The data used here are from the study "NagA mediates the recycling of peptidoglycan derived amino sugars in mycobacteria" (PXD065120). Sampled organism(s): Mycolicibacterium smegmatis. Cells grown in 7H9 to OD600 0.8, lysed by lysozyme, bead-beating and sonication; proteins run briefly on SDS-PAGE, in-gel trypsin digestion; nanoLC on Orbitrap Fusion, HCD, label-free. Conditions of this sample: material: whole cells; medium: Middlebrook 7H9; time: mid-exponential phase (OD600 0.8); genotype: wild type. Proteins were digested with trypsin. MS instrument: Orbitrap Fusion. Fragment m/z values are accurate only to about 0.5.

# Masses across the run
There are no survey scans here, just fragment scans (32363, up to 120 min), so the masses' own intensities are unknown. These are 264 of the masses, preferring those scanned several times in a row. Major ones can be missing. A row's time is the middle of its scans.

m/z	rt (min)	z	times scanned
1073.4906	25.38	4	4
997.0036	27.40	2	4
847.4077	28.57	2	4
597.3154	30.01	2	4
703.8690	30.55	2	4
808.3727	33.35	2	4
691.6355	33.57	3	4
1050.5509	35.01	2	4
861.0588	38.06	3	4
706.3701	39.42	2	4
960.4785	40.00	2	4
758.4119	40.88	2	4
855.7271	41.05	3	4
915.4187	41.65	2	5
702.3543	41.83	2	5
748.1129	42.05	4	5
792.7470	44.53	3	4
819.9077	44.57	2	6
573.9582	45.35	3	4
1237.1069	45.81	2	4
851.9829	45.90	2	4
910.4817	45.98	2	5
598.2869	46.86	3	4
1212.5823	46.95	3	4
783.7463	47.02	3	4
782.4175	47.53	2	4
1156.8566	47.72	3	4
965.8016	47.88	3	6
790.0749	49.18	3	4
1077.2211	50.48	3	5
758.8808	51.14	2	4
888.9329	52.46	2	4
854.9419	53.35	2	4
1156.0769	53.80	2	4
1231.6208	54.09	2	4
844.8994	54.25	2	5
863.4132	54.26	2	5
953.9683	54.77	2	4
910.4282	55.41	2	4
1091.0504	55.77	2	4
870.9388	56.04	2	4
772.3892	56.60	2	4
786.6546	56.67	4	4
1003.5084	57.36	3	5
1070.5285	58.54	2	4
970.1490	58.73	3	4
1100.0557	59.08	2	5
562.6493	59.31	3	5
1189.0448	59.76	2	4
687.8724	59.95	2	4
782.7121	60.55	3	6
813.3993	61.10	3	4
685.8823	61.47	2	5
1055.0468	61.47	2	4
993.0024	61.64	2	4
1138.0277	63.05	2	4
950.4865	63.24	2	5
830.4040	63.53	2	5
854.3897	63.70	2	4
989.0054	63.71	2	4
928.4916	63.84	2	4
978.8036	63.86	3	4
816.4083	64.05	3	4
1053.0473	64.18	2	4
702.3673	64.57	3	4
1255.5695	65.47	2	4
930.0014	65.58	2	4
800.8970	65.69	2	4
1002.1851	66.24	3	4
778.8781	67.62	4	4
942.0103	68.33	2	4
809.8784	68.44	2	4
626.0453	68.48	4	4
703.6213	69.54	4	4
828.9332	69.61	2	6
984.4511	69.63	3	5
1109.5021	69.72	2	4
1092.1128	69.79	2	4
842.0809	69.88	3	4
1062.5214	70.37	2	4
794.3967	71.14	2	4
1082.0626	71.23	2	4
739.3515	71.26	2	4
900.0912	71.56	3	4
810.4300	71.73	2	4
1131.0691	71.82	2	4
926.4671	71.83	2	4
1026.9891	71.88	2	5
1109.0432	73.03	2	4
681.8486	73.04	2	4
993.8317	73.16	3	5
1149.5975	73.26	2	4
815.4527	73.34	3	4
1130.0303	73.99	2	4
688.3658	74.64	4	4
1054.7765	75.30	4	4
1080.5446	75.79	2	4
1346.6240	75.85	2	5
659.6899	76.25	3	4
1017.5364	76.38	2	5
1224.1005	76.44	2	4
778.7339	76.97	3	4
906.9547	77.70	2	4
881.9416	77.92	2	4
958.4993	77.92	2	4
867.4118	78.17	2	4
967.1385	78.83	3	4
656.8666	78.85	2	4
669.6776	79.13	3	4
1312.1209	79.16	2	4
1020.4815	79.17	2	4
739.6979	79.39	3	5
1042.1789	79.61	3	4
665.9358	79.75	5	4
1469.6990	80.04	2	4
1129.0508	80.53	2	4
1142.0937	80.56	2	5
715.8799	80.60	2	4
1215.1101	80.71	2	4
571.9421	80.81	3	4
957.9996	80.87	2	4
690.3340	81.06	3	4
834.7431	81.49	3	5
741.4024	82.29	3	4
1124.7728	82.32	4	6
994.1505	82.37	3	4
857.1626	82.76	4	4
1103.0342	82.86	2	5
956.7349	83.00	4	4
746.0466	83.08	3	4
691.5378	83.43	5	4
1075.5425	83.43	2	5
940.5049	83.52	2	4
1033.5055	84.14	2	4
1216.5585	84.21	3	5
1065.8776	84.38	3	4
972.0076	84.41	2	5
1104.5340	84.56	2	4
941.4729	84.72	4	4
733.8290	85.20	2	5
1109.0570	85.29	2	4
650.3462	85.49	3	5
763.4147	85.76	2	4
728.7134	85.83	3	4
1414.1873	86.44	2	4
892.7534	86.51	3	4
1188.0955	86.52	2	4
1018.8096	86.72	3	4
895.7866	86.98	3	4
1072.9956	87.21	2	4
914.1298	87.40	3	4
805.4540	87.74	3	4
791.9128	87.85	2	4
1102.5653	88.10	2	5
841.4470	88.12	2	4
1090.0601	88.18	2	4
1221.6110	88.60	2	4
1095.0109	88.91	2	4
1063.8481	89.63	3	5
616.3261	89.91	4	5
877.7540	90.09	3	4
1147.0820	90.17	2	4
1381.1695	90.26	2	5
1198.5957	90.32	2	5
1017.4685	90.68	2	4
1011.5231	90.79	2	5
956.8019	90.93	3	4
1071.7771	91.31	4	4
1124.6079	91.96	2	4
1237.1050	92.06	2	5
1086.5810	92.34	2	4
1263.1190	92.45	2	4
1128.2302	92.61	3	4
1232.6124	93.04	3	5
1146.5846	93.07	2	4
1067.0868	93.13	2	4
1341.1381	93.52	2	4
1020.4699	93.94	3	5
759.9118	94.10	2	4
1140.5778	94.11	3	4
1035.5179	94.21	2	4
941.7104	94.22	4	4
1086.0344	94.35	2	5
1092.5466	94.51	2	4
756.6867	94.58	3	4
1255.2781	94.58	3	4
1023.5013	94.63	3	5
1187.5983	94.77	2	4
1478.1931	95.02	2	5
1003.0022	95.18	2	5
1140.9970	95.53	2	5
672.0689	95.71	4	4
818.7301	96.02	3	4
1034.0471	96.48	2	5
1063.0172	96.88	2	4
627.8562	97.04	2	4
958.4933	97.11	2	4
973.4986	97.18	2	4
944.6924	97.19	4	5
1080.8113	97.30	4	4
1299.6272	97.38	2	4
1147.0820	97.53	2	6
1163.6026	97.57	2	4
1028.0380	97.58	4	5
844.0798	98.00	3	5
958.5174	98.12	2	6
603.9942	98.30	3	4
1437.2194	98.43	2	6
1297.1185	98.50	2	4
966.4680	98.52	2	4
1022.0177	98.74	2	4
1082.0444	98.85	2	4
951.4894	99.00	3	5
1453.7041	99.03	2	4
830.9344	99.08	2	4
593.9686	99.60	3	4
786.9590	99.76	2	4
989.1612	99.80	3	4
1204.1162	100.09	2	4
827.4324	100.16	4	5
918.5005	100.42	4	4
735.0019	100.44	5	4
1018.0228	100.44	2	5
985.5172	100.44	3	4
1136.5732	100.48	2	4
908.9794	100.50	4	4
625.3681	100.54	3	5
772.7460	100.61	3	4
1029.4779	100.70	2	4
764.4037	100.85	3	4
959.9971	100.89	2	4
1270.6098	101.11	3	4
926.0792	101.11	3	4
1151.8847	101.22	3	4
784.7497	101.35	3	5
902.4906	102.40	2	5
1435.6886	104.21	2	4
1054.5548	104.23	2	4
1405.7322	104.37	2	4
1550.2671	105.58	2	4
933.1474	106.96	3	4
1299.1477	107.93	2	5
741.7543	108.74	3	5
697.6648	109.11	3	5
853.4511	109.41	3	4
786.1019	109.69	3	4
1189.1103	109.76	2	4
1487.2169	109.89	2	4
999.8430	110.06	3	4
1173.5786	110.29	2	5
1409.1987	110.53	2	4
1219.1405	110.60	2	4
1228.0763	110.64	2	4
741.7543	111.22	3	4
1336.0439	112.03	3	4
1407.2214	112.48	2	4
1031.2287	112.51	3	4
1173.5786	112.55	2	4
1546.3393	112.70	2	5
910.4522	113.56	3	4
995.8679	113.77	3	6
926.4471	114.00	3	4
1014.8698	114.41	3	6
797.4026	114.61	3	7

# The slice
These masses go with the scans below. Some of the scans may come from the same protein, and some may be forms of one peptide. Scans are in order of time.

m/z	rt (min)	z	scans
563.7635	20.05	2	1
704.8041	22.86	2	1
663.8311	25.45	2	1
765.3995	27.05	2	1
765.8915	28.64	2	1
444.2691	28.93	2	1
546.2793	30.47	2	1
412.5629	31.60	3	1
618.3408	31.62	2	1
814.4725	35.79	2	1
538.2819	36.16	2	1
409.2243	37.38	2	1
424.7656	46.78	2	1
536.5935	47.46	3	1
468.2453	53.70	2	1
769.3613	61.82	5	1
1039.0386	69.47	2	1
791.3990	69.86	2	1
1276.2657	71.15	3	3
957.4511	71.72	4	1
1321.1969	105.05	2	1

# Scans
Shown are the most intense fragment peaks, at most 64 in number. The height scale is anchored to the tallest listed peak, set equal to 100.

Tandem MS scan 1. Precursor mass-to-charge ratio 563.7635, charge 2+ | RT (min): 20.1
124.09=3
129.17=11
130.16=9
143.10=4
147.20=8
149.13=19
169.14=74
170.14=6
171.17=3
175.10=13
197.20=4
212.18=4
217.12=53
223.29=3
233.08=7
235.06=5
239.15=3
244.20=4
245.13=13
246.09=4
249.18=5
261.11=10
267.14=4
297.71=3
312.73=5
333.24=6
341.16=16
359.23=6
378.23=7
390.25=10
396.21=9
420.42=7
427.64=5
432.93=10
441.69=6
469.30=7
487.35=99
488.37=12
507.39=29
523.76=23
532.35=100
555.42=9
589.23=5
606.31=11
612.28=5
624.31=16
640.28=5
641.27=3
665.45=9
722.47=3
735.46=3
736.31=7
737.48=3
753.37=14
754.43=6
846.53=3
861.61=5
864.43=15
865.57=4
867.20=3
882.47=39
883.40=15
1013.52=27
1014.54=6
Labelled peaks: 129.17 = y1-H2O+ | 147.20 = y1+ | 217.12 = a2+ | 244.20 = y5++ | 245.13 = b2+ | 312.73 = y6++ | 333.24 = y3+ | 390.25 = y4+ | 432.93 = y8-H2O++ | 469.30 = y5-H2O+ | 487.35 = y5+ | 488.37 = y5+ isotope | 507.39 = y9++ | 606.31 = y6-H2O+ | 612.28 = a5+ | 624.31 = y6+ | 640.28 = b5+ | 735.46 = y7-H2O+ | 736.31 = y7-NH3+ | 753.37 = y7+ | 754.43 = y7+ isotope | 864.43 = y8-H2O+ | 865.57 = y8-H2O+ isotope | 882.47 = y8+ | 883.40 = y8+ isotope | 1013.52 = y9+ | 1014.54 = y9+ isotope
Sequences that fit:
* LMEEHPGGEK 0.99
From: ElaA protein (MSMEG_2614, A0QVL3)

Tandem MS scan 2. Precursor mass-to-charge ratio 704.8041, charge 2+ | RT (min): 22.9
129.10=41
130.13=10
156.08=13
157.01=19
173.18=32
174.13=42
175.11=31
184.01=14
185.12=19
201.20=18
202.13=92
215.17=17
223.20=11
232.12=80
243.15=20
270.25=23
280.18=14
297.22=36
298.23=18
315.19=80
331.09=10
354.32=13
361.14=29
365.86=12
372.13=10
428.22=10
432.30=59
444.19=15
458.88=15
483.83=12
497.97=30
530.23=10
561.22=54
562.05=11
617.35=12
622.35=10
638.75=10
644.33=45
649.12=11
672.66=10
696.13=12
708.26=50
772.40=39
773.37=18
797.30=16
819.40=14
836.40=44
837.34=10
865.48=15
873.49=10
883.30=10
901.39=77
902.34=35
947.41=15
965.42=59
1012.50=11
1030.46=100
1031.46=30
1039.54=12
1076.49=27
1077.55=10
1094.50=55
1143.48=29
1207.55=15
Labelled peaks: 174.13 = a2+ | 184.01 = b2-H2O+ | 185.12 = b2-NH3+ | 202.13 = b2+ | 215.17 = y2-NH3+ | 232.12 = y2+ | 297.22 = b3-H2O+ | 315.19 = b3+ | 361.14 = y3+ | 432.30 = y4+ | 444.19 = b4+ | 561.22 = y5+ | 562.05 = y5+ isotope | 708.26 = y6+ | 836.40 = y7+ | 837.34 = y7+ isotope | 947.41 = y8-H2O+ | 965.42 = y8+ | 1030.46 = b9-H2O+ | 1031.46 = b9-H2O+ isotope | 1076.49 = y9-H2O+ | 1077.55 = y9-H2O+ isotope | 1094.50 = y9+ | 1207.55 = y10+
Sequences that fit:
* NSLEEQM(ox)EAEGR 0.99
From: Enoyl-CoA hydratase/isomerase (MSMEG_4299, A0R088)

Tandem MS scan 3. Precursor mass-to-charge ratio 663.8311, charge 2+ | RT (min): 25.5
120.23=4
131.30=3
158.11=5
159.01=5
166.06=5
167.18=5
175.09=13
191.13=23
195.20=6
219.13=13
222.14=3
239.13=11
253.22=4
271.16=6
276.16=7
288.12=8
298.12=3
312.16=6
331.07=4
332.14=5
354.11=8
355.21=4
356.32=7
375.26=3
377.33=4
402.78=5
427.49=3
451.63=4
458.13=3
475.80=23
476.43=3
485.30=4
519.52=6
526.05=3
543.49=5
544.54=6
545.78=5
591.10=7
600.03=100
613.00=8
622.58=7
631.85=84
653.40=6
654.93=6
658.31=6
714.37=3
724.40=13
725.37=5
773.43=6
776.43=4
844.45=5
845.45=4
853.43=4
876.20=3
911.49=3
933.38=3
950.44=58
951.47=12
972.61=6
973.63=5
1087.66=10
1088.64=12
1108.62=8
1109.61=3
Labelled peaks: 120.23 = immonium F | 158.11 = y1-NH3+ | 175.09 = y1+ | 191.13 = a2+ | 219.13 = b2+ | 276.16 = b3+ | 312.16 = y2+ | 377.33 = b4+ | 475.80 = y8++ | 653.40 = y5+ | 654.93 = precursor-H2O++ | 724.40 = y6+ | 725.37 = y6+ isotope | 853.43 = y7+ | 933.38 = y8-NH3+ | 950.44 = y8+ | 951.47 = y8+ isotope | 1108.62 = y10+ | 1109.61 = y10+ isotope
Sequences that fit:
* AFGTPEANQVHR 0.99
From: Enoyl-CoA hydratase (MSMEG_1390, A0QS88)

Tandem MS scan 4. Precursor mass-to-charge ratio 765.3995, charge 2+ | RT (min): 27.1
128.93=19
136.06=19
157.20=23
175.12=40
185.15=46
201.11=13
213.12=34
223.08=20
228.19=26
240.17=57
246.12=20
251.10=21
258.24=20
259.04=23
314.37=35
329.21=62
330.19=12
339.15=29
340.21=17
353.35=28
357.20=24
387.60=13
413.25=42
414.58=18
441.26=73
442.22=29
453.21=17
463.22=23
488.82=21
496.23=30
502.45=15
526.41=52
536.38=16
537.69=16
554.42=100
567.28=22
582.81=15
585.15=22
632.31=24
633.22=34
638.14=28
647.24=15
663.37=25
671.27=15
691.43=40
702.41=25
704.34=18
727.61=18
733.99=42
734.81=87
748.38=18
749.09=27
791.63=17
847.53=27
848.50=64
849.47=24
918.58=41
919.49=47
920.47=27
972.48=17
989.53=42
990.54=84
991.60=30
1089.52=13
Labelled peaks: 157.20 = a2+ | 185.15 = b2+ | 228.19 = y2-H2O+ | 246.12 = y2+ | 314.37 = b3+ | 357.20 = y4-NH3+ | 442.22 = b4+ | 632.31 = y7+ | 847.53 = y10+ | 918.58 = y11+ | 972.48 = y12-NH3+ | 989.53 = y12+
Sequences that fit:
* LAEQVAAGSAGSNGAVK 0.90
From: Enoyl-CoA hydratase/isomerase (MSMEG_4299, A0R088)

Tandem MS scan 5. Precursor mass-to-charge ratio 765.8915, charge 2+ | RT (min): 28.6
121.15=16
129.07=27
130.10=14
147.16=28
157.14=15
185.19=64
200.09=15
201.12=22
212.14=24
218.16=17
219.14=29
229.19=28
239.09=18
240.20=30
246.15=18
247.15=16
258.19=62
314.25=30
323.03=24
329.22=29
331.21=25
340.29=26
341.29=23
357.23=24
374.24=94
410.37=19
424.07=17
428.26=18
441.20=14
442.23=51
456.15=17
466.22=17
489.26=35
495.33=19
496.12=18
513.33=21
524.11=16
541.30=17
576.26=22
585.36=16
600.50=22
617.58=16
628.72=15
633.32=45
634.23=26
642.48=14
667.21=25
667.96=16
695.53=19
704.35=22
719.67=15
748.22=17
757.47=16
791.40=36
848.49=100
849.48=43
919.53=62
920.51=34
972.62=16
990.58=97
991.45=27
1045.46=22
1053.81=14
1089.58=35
Relative to scan 4, this peptide measures about 0.98 Da heavier. The peaks in common include scan 4's b2+, b3+, b4+ and y2+.
Labelled peaks: 129.07 = y1-H2O+ | 147.16 = y1+ | 157.14 = a2+ | 185.19 = b2+ | 229.19 = y2-NH3+ | 246.15 = y2+ | 314.25 = b3+ | 357.23 = y4-NH3+ | 374.24 = y4+ | 442.23 = b4+ | 489.26 = y5+ | 513.33 = a5+ | 541.30 = b5+ | 576.26 = y6+ | 633.32 = y7+ | 704.35 = y8+ | 791.40 = y9+ | 848.49 = y10+ | 849.48 = y10+ isotope | 919.53 = y11+ | 920.51 = y11+ isotope | 990.58 = y12+ | 991.45 = y12+ isotope | 1089.58 = y13+
Sequences that fit:
* LAEQVAAGSAGSN(deam)GAVK 0.99
From: Enoyl-CoA hydratase/isomerase (MSMEG_4299, A0R088)

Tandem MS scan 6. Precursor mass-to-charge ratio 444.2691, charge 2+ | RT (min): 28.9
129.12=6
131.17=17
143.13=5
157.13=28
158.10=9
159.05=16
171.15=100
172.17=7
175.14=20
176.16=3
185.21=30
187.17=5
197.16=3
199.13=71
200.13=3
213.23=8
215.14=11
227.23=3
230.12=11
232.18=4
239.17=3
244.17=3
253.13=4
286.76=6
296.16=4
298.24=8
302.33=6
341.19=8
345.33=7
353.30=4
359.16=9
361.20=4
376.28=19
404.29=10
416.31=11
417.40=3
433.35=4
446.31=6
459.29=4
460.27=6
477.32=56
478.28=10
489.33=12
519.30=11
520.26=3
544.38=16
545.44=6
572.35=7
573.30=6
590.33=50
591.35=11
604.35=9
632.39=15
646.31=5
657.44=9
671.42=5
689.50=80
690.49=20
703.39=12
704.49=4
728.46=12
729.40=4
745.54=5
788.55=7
Labelled peaks: 157.13 = y1-H2O+ | 171.15 = a2+ | 175.14 = y1+ | 199.13 = b2+ | 215.14 = y2-NH3+ | 232.18 = y2+ | 239.17 = y5++ | 298.24 = b3+ | 345.33 = y7++ | 359.16 = y4-NH3+ | 376.28 = y4+ | 459.29 = y5-H2O+ | 460.27 = y5-NH3+ | 477.32 = y5+ | 478.28 = y5+ isotope | 572.35 = y6-H2O+ | 590.33 = y6+ | 591.35 = y6+ isotope | 671.42 = y7-H2O+ | 689.50 = y7+ | 690.49 = y7+ isotope | 788.55 = y8+
Sequences that fit:
* VVVLTGSGR 0.99
From: Enoyl-CoA hydratase/isomerase (MSMEG_4299, A0R088)

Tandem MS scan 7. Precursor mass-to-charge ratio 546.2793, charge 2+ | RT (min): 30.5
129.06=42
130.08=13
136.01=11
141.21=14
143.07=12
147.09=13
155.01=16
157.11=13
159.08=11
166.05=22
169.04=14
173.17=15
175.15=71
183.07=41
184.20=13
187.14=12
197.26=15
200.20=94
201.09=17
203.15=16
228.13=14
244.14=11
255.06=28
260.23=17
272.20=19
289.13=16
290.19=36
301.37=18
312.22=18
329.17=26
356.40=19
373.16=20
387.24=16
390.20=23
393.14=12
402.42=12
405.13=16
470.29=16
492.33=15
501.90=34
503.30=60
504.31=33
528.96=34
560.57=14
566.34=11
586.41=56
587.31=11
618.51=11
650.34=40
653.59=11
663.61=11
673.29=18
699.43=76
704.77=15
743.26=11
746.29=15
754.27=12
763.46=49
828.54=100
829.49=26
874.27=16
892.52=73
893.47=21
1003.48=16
Labelled peaks: 157.11 = y1-H2O+ | 175.15 = y1+ | 183.07 = b2-NH3+ | 200.20 = b2+ | 272.20 = y2-NH3+ | 289.13 = y2+ | 312.22 = b3-NH3+ | 329.17 = b3+ | 373.16 = y3-NH3+ | 390.20 = y3+ | 503.30 = y4+ | 650.34 = y5+ | 763.46 = y6+ | 892.52 = y7+ | 893.47 = y7+ isotope | 1003.48 = y8-NH3+
Sequences that fit:
* AQELM(ox)LTNR 0.99
From: Enoyl-CoA hydratase/isomerase (MSMEG_4299, A0R088)

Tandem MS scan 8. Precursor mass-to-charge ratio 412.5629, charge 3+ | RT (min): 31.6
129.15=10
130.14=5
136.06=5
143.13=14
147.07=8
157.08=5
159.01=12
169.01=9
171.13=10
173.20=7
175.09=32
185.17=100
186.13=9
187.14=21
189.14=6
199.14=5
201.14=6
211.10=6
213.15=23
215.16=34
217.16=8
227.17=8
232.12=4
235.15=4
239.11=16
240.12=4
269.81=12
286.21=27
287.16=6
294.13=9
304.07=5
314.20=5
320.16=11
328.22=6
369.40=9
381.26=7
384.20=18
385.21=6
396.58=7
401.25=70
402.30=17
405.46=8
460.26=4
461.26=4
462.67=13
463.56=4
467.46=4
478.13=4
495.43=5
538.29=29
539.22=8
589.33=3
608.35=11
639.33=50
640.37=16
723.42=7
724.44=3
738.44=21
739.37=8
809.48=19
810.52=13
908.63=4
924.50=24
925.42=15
Labelled peaks: 175.09 = y1+ | 185.17 = a2+ | 201.14 = y3++ | 213.15 = b2+ | 269.81 = y4++ | 286.21 = y2-H2O+ | 320.16 = y5++ | 384.20 = y3-NH3+ | 385.21 = y3-NH3+ isotope | 401.25 = y3+ | 402.30 = y3+ isotope | 405.46 = y7++ | 462.67 = y8++ | 538.29 = y4+ | 539.22 = y4+ isotope | 639.33 = y5+ | 640.37 = y5+ isotope | 738.44 = y6+ | 739.37 = y6+ isotope | 809.48 = y7+ | 810.52 = y7+ isotope | 924.50 = y8+ | 925.42 = y8+ isotope
Sequences that fit:
* VLVDAVTHPER 0.99
From: 3-hydroxybutyryl-CoA dehydrogenase (MSMEG_6791, A0R761)

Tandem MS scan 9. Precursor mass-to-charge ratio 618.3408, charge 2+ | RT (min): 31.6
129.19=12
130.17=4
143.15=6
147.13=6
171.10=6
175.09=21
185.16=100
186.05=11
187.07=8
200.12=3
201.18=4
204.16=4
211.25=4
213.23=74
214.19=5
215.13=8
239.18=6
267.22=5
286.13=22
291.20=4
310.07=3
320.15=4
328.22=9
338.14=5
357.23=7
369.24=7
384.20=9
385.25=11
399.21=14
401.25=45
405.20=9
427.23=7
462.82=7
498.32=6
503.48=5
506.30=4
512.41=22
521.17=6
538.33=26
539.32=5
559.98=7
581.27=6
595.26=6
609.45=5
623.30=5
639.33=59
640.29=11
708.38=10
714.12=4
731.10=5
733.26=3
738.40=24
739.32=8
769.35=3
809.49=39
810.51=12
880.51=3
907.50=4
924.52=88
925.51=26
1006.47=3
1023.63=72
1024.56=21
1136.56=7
The same neutral mass as scan 8, in a different charge state and at about the same time. Recurring here: that scan's y3+, y4+, y5+, y6+, y7+, y7++, y8+ and y8++.
Labelled peaks: 175.09 = y1+ | 185.16 = a2+ | 213.23 = b2+ | 286.13 = y2-H2O+ | 384.20 = y3-NH3+ | 399.21 = a4+ | 401.25 = y3+ | 405.20 = y7++ | 427.23 = b4+ | 462.82 = y8++ | 498.32 = b5+ | 512.41 = y9++ | 538.33 = y4+ | 539.32 = y4+ isotope | 609.45 = precursor-H2O++ | 639.33 = y5+ | 640.29 = y5+ isotope | 738.40 = y6+ | 739.32 = y6+ isotope | 809.49 = y7+ | 810.51 = y7+ isotope | 907.50 = y8-NH3+ | 924.52 = y8+ | 925.51 = y8+ isotope | 1006.47 = y9-NH3+ | 1023.63 = y9+ | 1024.56 = y9+ isotope | 1136.56 = y10+
Sequences that fit:
* VLVDAVTHPER 0.99
From: 3-hydroxybutyryl-CoA dehydrogenase (MSMEG_6791, A0R761)

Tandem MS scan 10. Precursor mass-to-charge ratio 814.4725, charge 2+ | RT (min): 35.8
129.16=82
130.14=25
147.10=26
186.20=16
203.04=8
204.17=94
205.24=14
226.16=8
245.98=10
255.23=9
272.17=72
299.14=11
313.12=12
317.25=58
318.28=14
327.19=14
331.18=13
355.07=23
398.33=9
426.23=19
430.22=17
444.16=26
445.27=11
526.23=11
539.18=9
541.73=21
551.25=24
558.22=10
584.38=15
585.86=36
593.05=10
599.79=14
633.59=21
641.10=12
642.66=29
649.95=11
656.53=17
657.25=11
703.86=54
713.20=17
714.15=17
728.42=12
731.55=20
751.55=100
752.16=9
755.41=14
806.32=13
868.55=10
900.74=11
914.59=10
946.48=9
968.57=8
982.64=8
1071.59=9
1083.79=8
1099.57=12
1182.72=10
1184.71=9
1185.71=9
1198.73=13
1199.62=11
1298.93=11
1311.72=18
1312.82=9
Labelled peaks: 129.16 = y1-H2O+ | 147.10 = y1+ | 186.20 = y2-H2O+ | 203.04 = b2+ | 204.17 = y2+ | 299.14 = y3-H2O+ | 313.12 = b3-H2O+ | 317.25 = y3+ | 331.18 = b3+ | 426.23 = b4-H2O+ | 430.22 = y4+ | 444.16 = b4+ | 558.22 = b5+ | 593.05 = y11++ | 656.53 = b12++ | 728.42 = b7+ | 755.41 = y7-NH3+ | 968.57 = b9-NH3+ | 1071.59 = a10+ | 1099.57 = b10+ | 1184.71 = y11+ | 1198.73 = b11+ | 1199.62 = b11+ isotope | 1311.72 = b12+ | 1312.82 = b12+ isotope
Sequences that fit:
* SDKLNGLKENVIIGK 0.99
From: DNA-directed RNA polymerase subunit beta' (rpoC, A0QS66)

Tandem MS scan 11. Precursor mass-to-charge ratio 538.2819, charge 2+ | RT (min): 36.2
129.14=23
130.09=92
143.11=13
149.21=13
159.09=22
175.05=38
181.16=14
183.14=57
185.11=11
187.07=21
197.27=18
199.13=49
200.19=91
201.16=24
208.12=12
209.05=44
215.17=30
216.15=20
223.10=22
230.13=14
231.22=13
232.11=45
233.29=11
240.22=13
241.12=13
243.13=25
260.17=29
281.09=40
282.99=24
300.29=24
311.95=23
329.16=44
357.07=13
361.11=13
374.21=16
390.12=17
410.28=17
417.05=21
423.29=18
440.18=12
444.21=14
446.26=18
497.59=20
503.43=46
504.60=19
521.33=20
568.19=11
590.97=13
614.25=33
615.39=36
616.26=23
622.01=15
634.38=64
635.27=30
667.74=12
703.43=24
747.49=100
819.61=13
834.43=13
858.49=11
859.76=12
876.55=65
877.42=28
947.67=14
Compared with scan 7, this peptide measures about 15.99 Da lighter. The peaks in common include that scan's b2+, b3+, y1+ and y4+. Moved by the same mass: scan 7's y5+ to 634.38, y6+ to 747.49, y7+ to 876.55.
Labelled peaks: 175.05 = y1+ | 183.14 = b2-NH3+ | 200.19 = b2+ | 329.16 = b3+ | 503.43 = y4+ | 504.60 = y4+ isotope | 634.38 = y5+ | 635.27 = y5+ isotope | 747.49 = y6+ | 858.49 = y7-H2O+ | 876.55 = y7+ | 877.42 = y7+ isotope
Sequences that fit:
* AQELMLTNR 0.99
From: Enoyl-CoA hydratase/isomerase (MSMEG_4299, A0R088)

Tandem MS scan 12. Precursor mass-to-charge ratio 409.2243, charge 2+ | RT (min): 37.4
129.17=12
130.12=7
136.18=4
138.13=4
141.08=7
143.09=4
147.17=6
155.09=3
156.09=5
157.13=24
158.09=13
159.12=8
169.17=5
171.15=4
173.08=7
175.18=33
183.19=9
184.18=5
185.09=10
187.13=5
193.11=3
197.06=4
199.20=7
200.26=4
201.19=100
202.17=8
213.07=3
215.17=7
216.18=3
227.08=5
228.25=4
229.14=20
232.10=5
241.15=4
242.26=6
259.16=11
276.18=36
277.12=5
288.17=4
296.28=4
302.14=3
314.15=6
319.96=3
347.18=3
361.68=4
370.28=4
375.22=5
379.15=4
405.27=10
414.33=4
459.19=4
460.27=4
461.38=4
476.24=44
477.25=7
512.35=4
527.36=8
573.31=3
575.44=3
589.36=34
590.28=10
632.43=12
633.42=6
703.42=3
Labelled peaks: 157.13 = y1-H2O+ | 175.18 = y1+ | 201.19 = a2+ | 229.14 = b2+ | 259.16 = y2-NH3+ | 276.18 = y2+ | 314.15 = a3+ | 405.27 = y3+ | 476.24 = y4+ | 477.25 = y4+ isotope | 589.36 = y5+ | 590.28 = y5+ isotope
Sequences that fit:
* DLLAETR 0.98
From: ElaA protein (MSMEG_2614, A0QVL3)

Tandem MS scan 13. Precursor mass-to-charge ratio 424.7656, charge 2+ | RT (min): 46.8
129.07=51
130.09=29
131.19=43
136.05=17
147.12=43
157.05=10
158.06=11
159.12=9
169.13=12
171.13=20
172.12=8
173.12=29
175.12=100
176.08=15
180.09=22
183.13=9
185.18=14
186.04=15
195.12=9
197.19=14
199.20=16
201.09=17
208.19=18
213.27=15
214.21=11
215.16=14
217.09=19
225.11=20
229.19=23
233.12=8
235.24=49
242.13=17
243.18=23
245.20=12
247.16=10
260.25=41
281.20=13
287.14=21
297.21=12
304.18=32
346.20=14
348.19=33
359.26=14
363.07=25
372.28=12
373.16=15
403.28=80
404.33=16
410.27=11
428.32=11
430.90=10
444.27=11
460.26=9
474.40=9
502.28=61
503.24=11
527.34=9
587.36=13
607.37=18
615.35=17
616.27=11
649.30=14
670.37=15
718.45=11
Labelled peaks: 129.07 = y1-H2O+ | 136.05 = immonium Y | 147.12 = y1+ | 225.11 = b2-NH3+ | 242.13 = b2+ | 260.25 = y2+ | 304.18 = y5++ | 373.16 = y3+ | 444.27 = y4+ | 607.37 = y5+
Sequences that fit:
* LQYALLK 0.99
From: 3-hydroxybutyryl-CoA dehydrogenase (MSMEG_6791, A0R761)

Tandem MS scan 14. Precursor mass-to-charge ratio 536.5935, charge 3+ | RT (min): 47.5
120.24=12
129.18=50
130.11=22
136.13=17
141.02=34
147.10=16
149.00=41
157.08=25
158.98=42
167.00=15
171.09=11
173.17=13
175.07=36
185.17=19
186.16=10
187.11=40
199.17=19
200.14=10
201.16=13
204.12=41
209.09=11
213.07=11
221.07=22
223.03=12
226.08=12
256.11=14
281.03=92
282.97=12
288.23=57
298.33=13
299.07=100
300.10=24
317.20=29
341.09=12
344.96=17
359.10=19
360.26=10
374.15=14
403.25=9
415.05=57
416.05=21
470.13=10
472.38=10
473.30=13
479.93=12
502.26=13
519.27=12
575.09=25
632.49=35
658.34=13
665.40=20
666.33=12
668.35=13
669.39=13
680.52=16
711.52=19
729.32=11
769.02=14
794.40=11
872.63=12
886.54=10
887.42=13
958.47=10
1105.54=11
Labelled peaks: 120.24 = immonium F | 129.18 = y1-H2O+ | 147.10 = y1+ | 158.98 = a2+ | 187.11 = b2+ | 204.12 = y2+ | 256.11 = b3-H2O+ | 299.07 = y3-H2O+ | 317.20 = y3+ | 344.96 = b4+ | 479.93 = b10++ | 575.09 = y11++ | 632.49 = y12++ | 711.52 = y14++ | 769.02 = y15++ | 958.47 = b10+
Sequences that fit:
* ADSADGREGVDAFLGK 0.99
From: Enoyl-CoA hydratase/isomerase (MSMEG_4299, A0R088)

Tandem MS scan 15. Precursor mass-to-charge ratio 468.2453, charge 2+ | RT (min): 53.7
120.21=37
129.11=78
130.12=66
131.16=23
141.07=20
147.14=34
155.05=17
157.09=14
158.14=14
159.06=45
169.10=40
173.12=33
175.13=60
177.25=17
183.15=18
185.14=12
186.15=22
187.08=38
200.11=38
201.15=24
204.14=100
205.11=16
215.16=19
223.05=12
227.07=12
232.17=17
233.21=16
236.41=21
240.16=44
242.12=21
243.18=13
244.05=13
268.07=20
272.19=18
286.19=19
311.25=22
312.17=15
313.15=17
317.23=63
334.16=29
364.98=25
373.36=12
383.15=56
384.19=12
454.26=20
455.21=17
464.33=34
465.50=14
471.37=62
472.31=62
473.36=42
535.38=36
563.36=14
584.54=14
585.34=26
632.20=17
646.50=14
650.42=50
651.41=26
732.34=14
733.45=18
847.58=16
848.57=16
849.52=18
Against scan 14, this peptide measures about 672.28 Da lighter. Shared peaks include that scan's y1+, y2+ and y3+. Shifted by that mass: scan 14's b10+ to 286.19 (b3+ here).
Labelled peaks: 120.21 = immonium F | 129.11 = y1-H2O+ | 147.14 = y1+ | 159.06 = a2+ | 169.10 = b2-H2O+ | 186.15 = y2-H2O+ | 187.08 = b2+ | 204.14 = y2+ | 268.07 = b3-H2O+ or y5++ | 286.19 = b3+ | 317.23 = y3+ | 383.15 = b4-H2O+ | 384.19 = b4-H2O+ isotope | 454.26 = b5-H2O+ | 464.33 = y4+ | 465.50 = y4+ isotope | 535.38 = y5+ | 650.42 = y6+ | 651.41 = y6+ isotope | 732.34 = b7+
Sequences that fit:
* EGVDAFLGK 0.99
From: Enoyl-CoA hydratase/isomerase (MSMEG_4299, A0R088)

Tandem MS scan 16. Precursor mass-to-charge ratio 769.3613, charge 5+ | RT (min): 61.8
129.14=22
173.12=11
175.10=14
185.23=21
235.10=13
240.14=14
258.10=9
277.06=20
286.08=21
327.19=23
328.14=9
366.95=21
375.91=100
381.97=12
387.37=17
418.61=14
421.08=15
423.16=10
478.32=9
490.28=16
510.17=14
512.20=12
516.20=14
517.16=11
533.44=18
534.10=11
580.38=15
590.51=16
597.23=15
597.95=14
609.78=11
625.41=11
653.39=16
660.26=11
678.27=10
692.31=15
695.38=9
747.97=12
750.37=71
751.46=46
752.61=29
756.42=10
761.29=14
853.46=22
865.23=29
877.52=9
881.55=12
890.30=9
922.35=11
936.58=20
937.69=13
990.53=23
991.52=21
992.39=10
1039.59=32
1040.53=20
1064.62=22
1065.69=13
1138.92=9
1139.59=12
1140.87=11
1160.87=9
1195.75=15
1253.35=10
Labelled peaks: 175.10 = y1+ | 185.23 = a2+ | 375.91 = y6++ | 387.37 = y3+ | 580.38 = b5+ | 653.39 = y5+ | 695.38 = b6+ | 750.37 = y6+ | 853.46 = b8+ | 877.52 = y16++ | 936.58 = y8+ | 937.69 = y8+ isotope | 990.53 = y9-NH3+ | 1039.59 = b10+ | 1040.53 = b10+ isotope | 1064.62 = y10+ | 1065.69 = y10+ isotope | 1195.75 = y22++ or b23++ | 1253.35 = y23++
Sequences that fit:
* VITHEDGTEGVLSDGDHVEVGDQLM(ox)EGAADPHEVLR 0.99
From: DNA-directed RNA polymerase subunit beta' (rpoC, A0QS66)

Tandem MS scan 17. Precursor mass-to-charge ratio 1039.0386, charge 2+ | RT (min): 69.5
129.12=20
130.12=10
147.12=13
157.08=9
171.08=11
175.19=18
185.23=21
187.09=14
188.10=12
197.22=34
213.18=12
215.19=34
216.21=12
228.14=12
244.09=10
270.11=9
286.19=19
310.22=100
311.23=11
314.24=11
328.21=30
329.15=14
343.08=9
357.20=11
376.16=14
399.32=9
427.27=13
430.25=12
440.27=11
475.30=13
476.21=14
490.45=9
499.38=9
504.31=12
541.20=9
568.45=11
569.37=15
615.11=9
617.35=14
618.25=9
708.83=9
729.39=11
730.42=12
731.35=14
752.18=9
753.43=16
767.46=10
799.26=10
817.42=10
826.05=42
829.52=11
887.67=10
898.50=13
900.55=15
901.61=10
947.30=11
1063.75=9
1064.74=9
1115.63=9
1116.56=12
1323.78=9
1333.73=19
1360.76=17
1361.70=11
Labelled peaks: 129.12 = y1-H2O+ | 147.12 = y1+ | 187.09 = a2+ | 197.22 = b2-H2O+ | 215.19 = b2+ | 310.22 = b3-H2O+ | 328.21 = b3+ | 399.32 = a4+ | 427.27 = b4+ | 475.30 = y4+ | 753.43 = y6+ | 826.05 = y15++ | 1323.78 = y12+
Sequences that fit:
* ITIVPDDGGEEVVYDKLSK 0.90
From: DNA-directed RNA polymerase subunit beta' (rpoC, A0QS66)

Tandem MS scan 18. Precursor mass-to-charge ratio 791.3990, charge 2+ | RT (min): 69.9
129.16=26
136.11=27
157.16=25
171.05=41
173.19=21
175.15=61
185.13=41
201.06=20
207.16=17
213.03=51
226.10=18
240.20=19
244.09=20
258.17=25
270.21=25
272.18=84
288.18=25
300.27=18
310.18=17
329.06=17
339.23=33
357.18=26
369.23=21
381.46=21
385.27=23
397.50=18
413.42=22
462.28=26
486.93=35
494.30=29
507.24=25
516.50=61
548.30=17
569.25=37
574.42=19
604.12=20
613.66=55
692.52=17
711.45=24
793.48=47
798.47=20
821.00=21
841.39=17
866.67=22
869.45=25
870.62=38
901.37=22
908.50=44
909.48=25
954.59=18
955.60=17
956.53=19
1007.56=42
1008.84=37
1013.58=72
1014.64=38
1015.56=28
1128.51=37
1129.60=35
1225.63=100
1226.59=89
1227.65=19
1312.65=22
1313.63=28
Labelled peaks: 129.16 = a2+ | 136.11 = immonium Y | 157.16 = b2+ | 175.15 = y1+ | 270.21 = b3+ | 272.18 = y2+ | 339.23 = b4-H2O+ | 357.18 = b4+ | 385.27 = y3+ | 507.24 = y9++ | 548.30 = y4+ | 569.25 = b6+ | 613.66 = y11++ | 711.45 = y5+ | 798.47 = y6+ | 869.45 = y7+ | 956.53 = y8+ | 1013.58 = y9+ | 1014.64 = y9+ isotope | 1128.51 = y10+ | 1225.63 = y11+ | 1226.59 = y11+ isotope | 1312.65 = y12+
Sequences that fit:
* VGLSPDGSASYYLPR 0.99
From: Enoyl-CoA hydratase/isomerase (MSMEG_4299, A0R088)

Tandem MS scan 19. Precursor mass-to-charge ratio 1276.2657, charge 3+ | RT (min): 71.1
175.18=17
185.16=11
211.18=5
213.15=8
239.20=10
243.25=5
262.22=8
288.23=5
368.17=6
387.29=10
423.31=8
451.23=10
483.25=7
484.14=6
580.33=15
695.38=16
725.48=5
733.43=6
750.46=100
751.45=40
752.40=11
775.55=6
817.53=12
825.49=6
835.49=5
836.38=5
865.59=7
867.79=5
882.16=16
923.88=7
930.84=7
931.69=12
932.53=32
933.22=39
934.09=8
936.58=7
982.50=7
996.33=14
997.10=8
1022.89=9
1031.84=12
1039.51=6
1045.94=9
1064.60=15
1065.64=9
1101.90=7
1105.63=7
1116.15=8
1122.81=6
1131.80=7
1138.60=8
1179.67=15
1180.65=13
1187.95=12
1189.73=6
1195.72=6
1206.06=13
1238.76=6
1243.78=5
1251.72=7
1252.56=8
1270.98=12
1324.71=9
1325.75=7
Relative to scan 16, the neutral mass is about 15.99 Da lighter. The peaks in common include that scan's b5+, b6+, b10+, y1+, y3+, y6+, y8+ and y10+.
Labelled peaks: 175.18 = y1+ | 185.16 = a2+ | 213.15 = b2+ | 288.23 = y2+ | 387.29 = y3+ | 423.31 = a4+ | 451.23 = b4+ | 580.33 = b5+ | 695.38 = b6+ | 733.43 = y6-NH3+ | 750.46 = y6+ | 751.45 = y6+ isotope | 825.49 = a8+ | 835.49 = b8-H2O+ | 865.59 = y7+ | 882.16 = b17++ | 931.69 = b18++ | 936.58 = y8+ | 982.50 = b9+ | 996.33 = b19++ | 1039.51 = b10+ | 1045.94 = b20++ | 1064.60 = y10+ | 1065.64 = y10+ isotope | 1131.80 = b22++ | 1138.60 = b11+ | 1187.95 = y22++ | 1195.72 = b23++ | 1251.72 = b12+ | 1252.56 = b24++ | 1324.71 = y12+ | 1325.75 = y12+ isotope
Sequences that fit:
* VITHEDGTEGVLSDGDHVEVGDQLMEGAADPHEVLR 0.99
From: DNA-directed RNA polymerase subunit beta' (rpoC, A0QS66)

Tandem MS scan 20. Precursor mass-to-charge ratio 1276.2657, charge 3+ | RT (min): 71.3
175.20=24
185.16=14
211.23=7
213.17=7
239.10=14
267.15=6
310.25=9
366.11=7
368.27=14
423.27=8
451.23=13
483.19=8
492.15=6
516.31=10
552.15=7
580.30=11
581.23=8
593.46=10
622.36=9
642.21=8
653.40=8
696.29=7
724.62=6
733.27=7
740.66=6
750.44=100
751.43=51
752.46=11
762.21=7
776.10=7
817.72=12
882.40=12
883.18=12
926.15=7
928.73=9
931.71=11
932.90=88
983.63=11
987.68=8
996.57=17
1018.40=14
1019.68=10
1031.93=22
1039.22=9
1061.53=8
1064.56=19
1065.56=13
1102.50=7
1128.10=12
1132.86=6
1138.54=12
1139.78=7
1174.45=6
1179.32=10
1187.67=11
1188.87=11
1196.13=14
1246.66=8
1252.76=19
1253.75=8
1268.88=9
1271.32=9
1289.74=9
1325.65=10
Same precursor as scan 19 and at about the same time. The peaks in common include scan 19's b4+, b5+, b11+, b18++, y1+, y6+, y10+ and y22++.
Labelled peaks: 175.20 = y1+ | 185.16 = a2+ | 213.17 = b2+ | 423.27 = a4+ | 451.23 = b4+ | 516.31 = y4+ | 580.30 = b5+ | 653.40 = y5+ | 750.44 = y6+ | 751.43 = y6+ isotope | 931.71 = b18++ | 983.63 = y18++ | 1064.56 = y10+ | 1065.56 = y10+ isotope | 1138.54 = b11+ | 1187.67 = y22++
Sequences that fit:
* VITHEDGTEGVLSDGDHVEVGDQLMEGAADPHEVLR 0.90
From: DNA-directed RNA polymerase subunit beta' (rpoC, A0QS66)

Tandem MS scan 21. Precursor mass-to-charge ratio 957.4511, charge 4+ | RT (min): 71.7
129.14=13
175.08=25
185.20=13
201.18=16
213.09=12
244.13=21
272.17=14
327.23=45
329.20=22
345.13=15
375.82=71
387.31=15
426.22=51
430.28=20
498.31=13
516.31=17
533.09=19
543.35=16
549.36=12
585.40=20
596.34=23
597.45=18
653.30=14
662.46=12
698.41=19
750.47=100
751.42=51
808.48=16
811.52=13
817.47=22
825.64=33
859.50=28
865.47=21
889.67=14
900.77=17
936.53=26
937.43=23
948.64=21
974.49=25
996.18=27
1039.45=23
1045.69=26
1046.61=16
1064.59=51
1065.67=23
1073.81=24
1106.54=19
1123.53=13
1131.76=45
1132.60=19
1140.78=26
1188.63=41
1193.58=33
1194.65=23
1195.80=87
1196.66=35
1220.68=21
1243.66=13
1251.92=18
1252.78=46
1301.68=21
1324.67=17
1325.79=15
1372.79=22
Same neutral mass as scan 19, in a different charge state. Shared peaks include scan 19's b23++, y1+, y3+, y6+, y7+, y8+, y10+ and y12+.
Labelled peaks: 175.08 = y1+ | 185.20 = a2+ | 213.09 = b2+ | 327.23 = y5++ | 375.82 = y6++ | 387.31 = y3+ | 498.31 = y4-H2O+ | 516.31 = y4+ | 533.09 = y10++ | 653.30 = y5+ | 750.47 = y6+ | 751.42 = y6+ isotope | 859.50 = y24+++ | 865.47 = y7+ | 936.53 = y8+ | 974.49 = y18-H2O++ | 996.18 = b19++ | 1039.45 = b10+ | 1045.69 = b20++ | 1064.59 = y10+ | 1065.67 = y10+ isotope | 1131.76 = b22++ | 1193.58 = y11+ | 1194.65 = y11+ isotope | 1195.80 = b23++ | 1324.67 = y12+ | 1325.79 = y12+ isotope
Sequences that fit:
* VITHEDGTEGVLSDGDHVEVGDQLMEGAADPHEVLR 0.99
From: DNA-directed RNA polymerase subunit beta' (rpoC, A0QS66)

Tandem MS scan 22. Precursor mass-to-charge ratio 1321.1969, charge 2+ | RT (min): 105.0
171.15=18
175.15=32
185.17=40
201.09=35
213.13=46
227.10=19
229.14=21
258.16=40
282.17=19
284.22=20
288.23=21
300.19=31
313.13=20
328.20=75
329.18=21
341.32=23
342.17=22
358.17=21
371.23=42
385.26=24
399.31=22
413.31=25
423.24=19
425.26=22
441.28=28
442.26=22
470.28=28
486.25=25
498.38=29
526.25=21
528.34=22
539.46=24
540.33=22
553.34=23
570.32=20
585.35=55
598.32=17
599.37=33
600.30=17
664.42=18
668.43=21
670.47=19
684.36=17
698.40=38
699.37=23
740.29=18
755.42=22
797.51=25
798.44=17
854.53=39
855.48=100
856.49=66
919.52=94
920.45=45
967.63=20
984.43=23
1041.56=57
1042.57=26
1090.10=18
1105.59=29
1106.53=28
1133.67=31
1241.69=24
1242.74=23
Labelled peaks: 175.15 = y1+ | 185.17 = a2+ | 213.13 = b2+ | 300.19 = a3+ | 328.20 = b3+ | 413.31 = a4+ | 423.24 = y3+ or b4-H2O+ | 441.28 = b4+ | 470.28 = a5+ | 498.38 = b5+ | 599.37 = a6+ | 664.42 = y5+ | 670.47 = a7+ | 698.40 = b7+ | 797.51 = b8+ | 854.53 = b9+ | 919.52 = y8+ | 920.45 = y8+ isotope | 967.63 = b10+ | 1105.59 = y10+
Sequences that fit:
* LVDIGEAVGIVAAQSIGEPGTQLTM(ox)R 0.99
From: DNA-directed RNA polymerase subunit beta' (rpoC, A0QS66)

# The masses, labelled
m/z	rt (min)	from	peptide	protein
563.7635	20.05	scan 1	LMEEHPGGEK	ElaA protein (A0QVL3)
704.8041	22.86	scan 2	NSLEEQM(ox)EAEGR	Enoyl-CoA hydratase/isomerase (A0R088)
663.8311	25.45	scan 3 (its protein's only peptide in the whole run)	AFGTPEANQVHR	Enoyl-CoA hydratase (A0QS88) (rests on one peptide)
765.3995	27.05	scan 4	LAEQVAAGSAGSNGAVK	Enoyl-CoA hydratase/isomerase (A0R088)
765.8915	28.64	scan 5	LAEQVAAGSAGSN(deam)GAVK	Enoyl-CoA hydratase/isomerase (A0R088)
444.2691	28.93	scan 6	VVVLTGSGR	Enoyl-CoA hydratase/isomerase (A0R088)
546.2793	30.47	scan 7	AQELM(ox)LTNR	Enoyl-CoA hydratase/isomerase (A0R088)
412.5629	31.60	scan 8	VLVDAVTHPER	3-hydroxybutyryl-CoA dehydrogenase (A0R761)
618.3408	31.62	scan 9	VLVDAVTHPER	3-hydroxybutyryl-CoA dehydrogenase (A0R761)
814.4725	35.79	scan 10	SDKLNGLKENVIIGK	rpoC
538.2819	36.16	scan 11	AQELMLTNR	Enoyl-CoA hydratase/isomerase (A0R088)
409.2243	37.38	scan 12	DLLAETR	ElaA protein (A0QVL3)
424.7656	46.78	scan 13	LQYALLK	3-hydroxybutyryl-CoA dehydrogenase (A0R761)
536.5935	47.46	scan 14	ADSADGREGVDAFLGK	Enoyl-CoA hydratase/isomerase (A0R088)
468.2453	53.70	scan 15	EGVDAFLGK	Enoyl-CoA hydratase/isomerase (A0R088)
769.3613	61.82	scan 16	VITHEDGTEGVLSDGDHVEVGDQLM(ox)EGAADPHEVLR	rpoC
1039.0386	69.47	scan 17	ITIVPDDGGEEVVYDKLSK	rpoC
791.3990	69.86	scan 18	VGLSPDGSASYYLPR	Enoyl-CoA hydratase/isomerase (A0R088)
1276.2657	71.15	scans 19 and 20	VITHEDGTEGVLSDGDHVEVGDQLMEGAADPHEVLR	rpoC
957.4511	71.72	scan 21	VITHEDGTEGVLSDGDHVEVGDQLMEGAADPHEVLR	rpoC
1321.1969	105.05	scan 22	LVDIGEAVGIVAAQSIGEPGTQLTM(ox)R	rpoC

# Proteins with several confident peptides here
- Scans 1 and 12: 2 peptides of ElaA protein (MSMEG_2614, A0QVL3). These scans cover residues 44-50 and 67-76 of its 157 residues.
- Scans 2, 4, 5, 6, 7, 11, 14, 15 and 18: 7 peptides of Enoyl-CoA hydratase/isomerase (MSMEG_4299, A0R088). These scans cover residues 53-61, 140-154, 161-169, 198-214, 223-234 and 240-255 of its 261 residues.
- Scans 8, 9 and 13: 2 peptides of 3-hydroxybutyryl-CoA dehydrogenase (MSMEG_6791, A0R761). These scans cover residues 127-137 and 194-200 of its 320 residues.
- Scans 10, 16, 17, 19, 20, 21 and 22: 4 peptides of DNA-directed RNA polymerase subunit beta' (rpoC, A0QS66). These scans cover residues 987-1012, 1065-1083, 1089-1124 and 1243-1257 of its 1317 residues.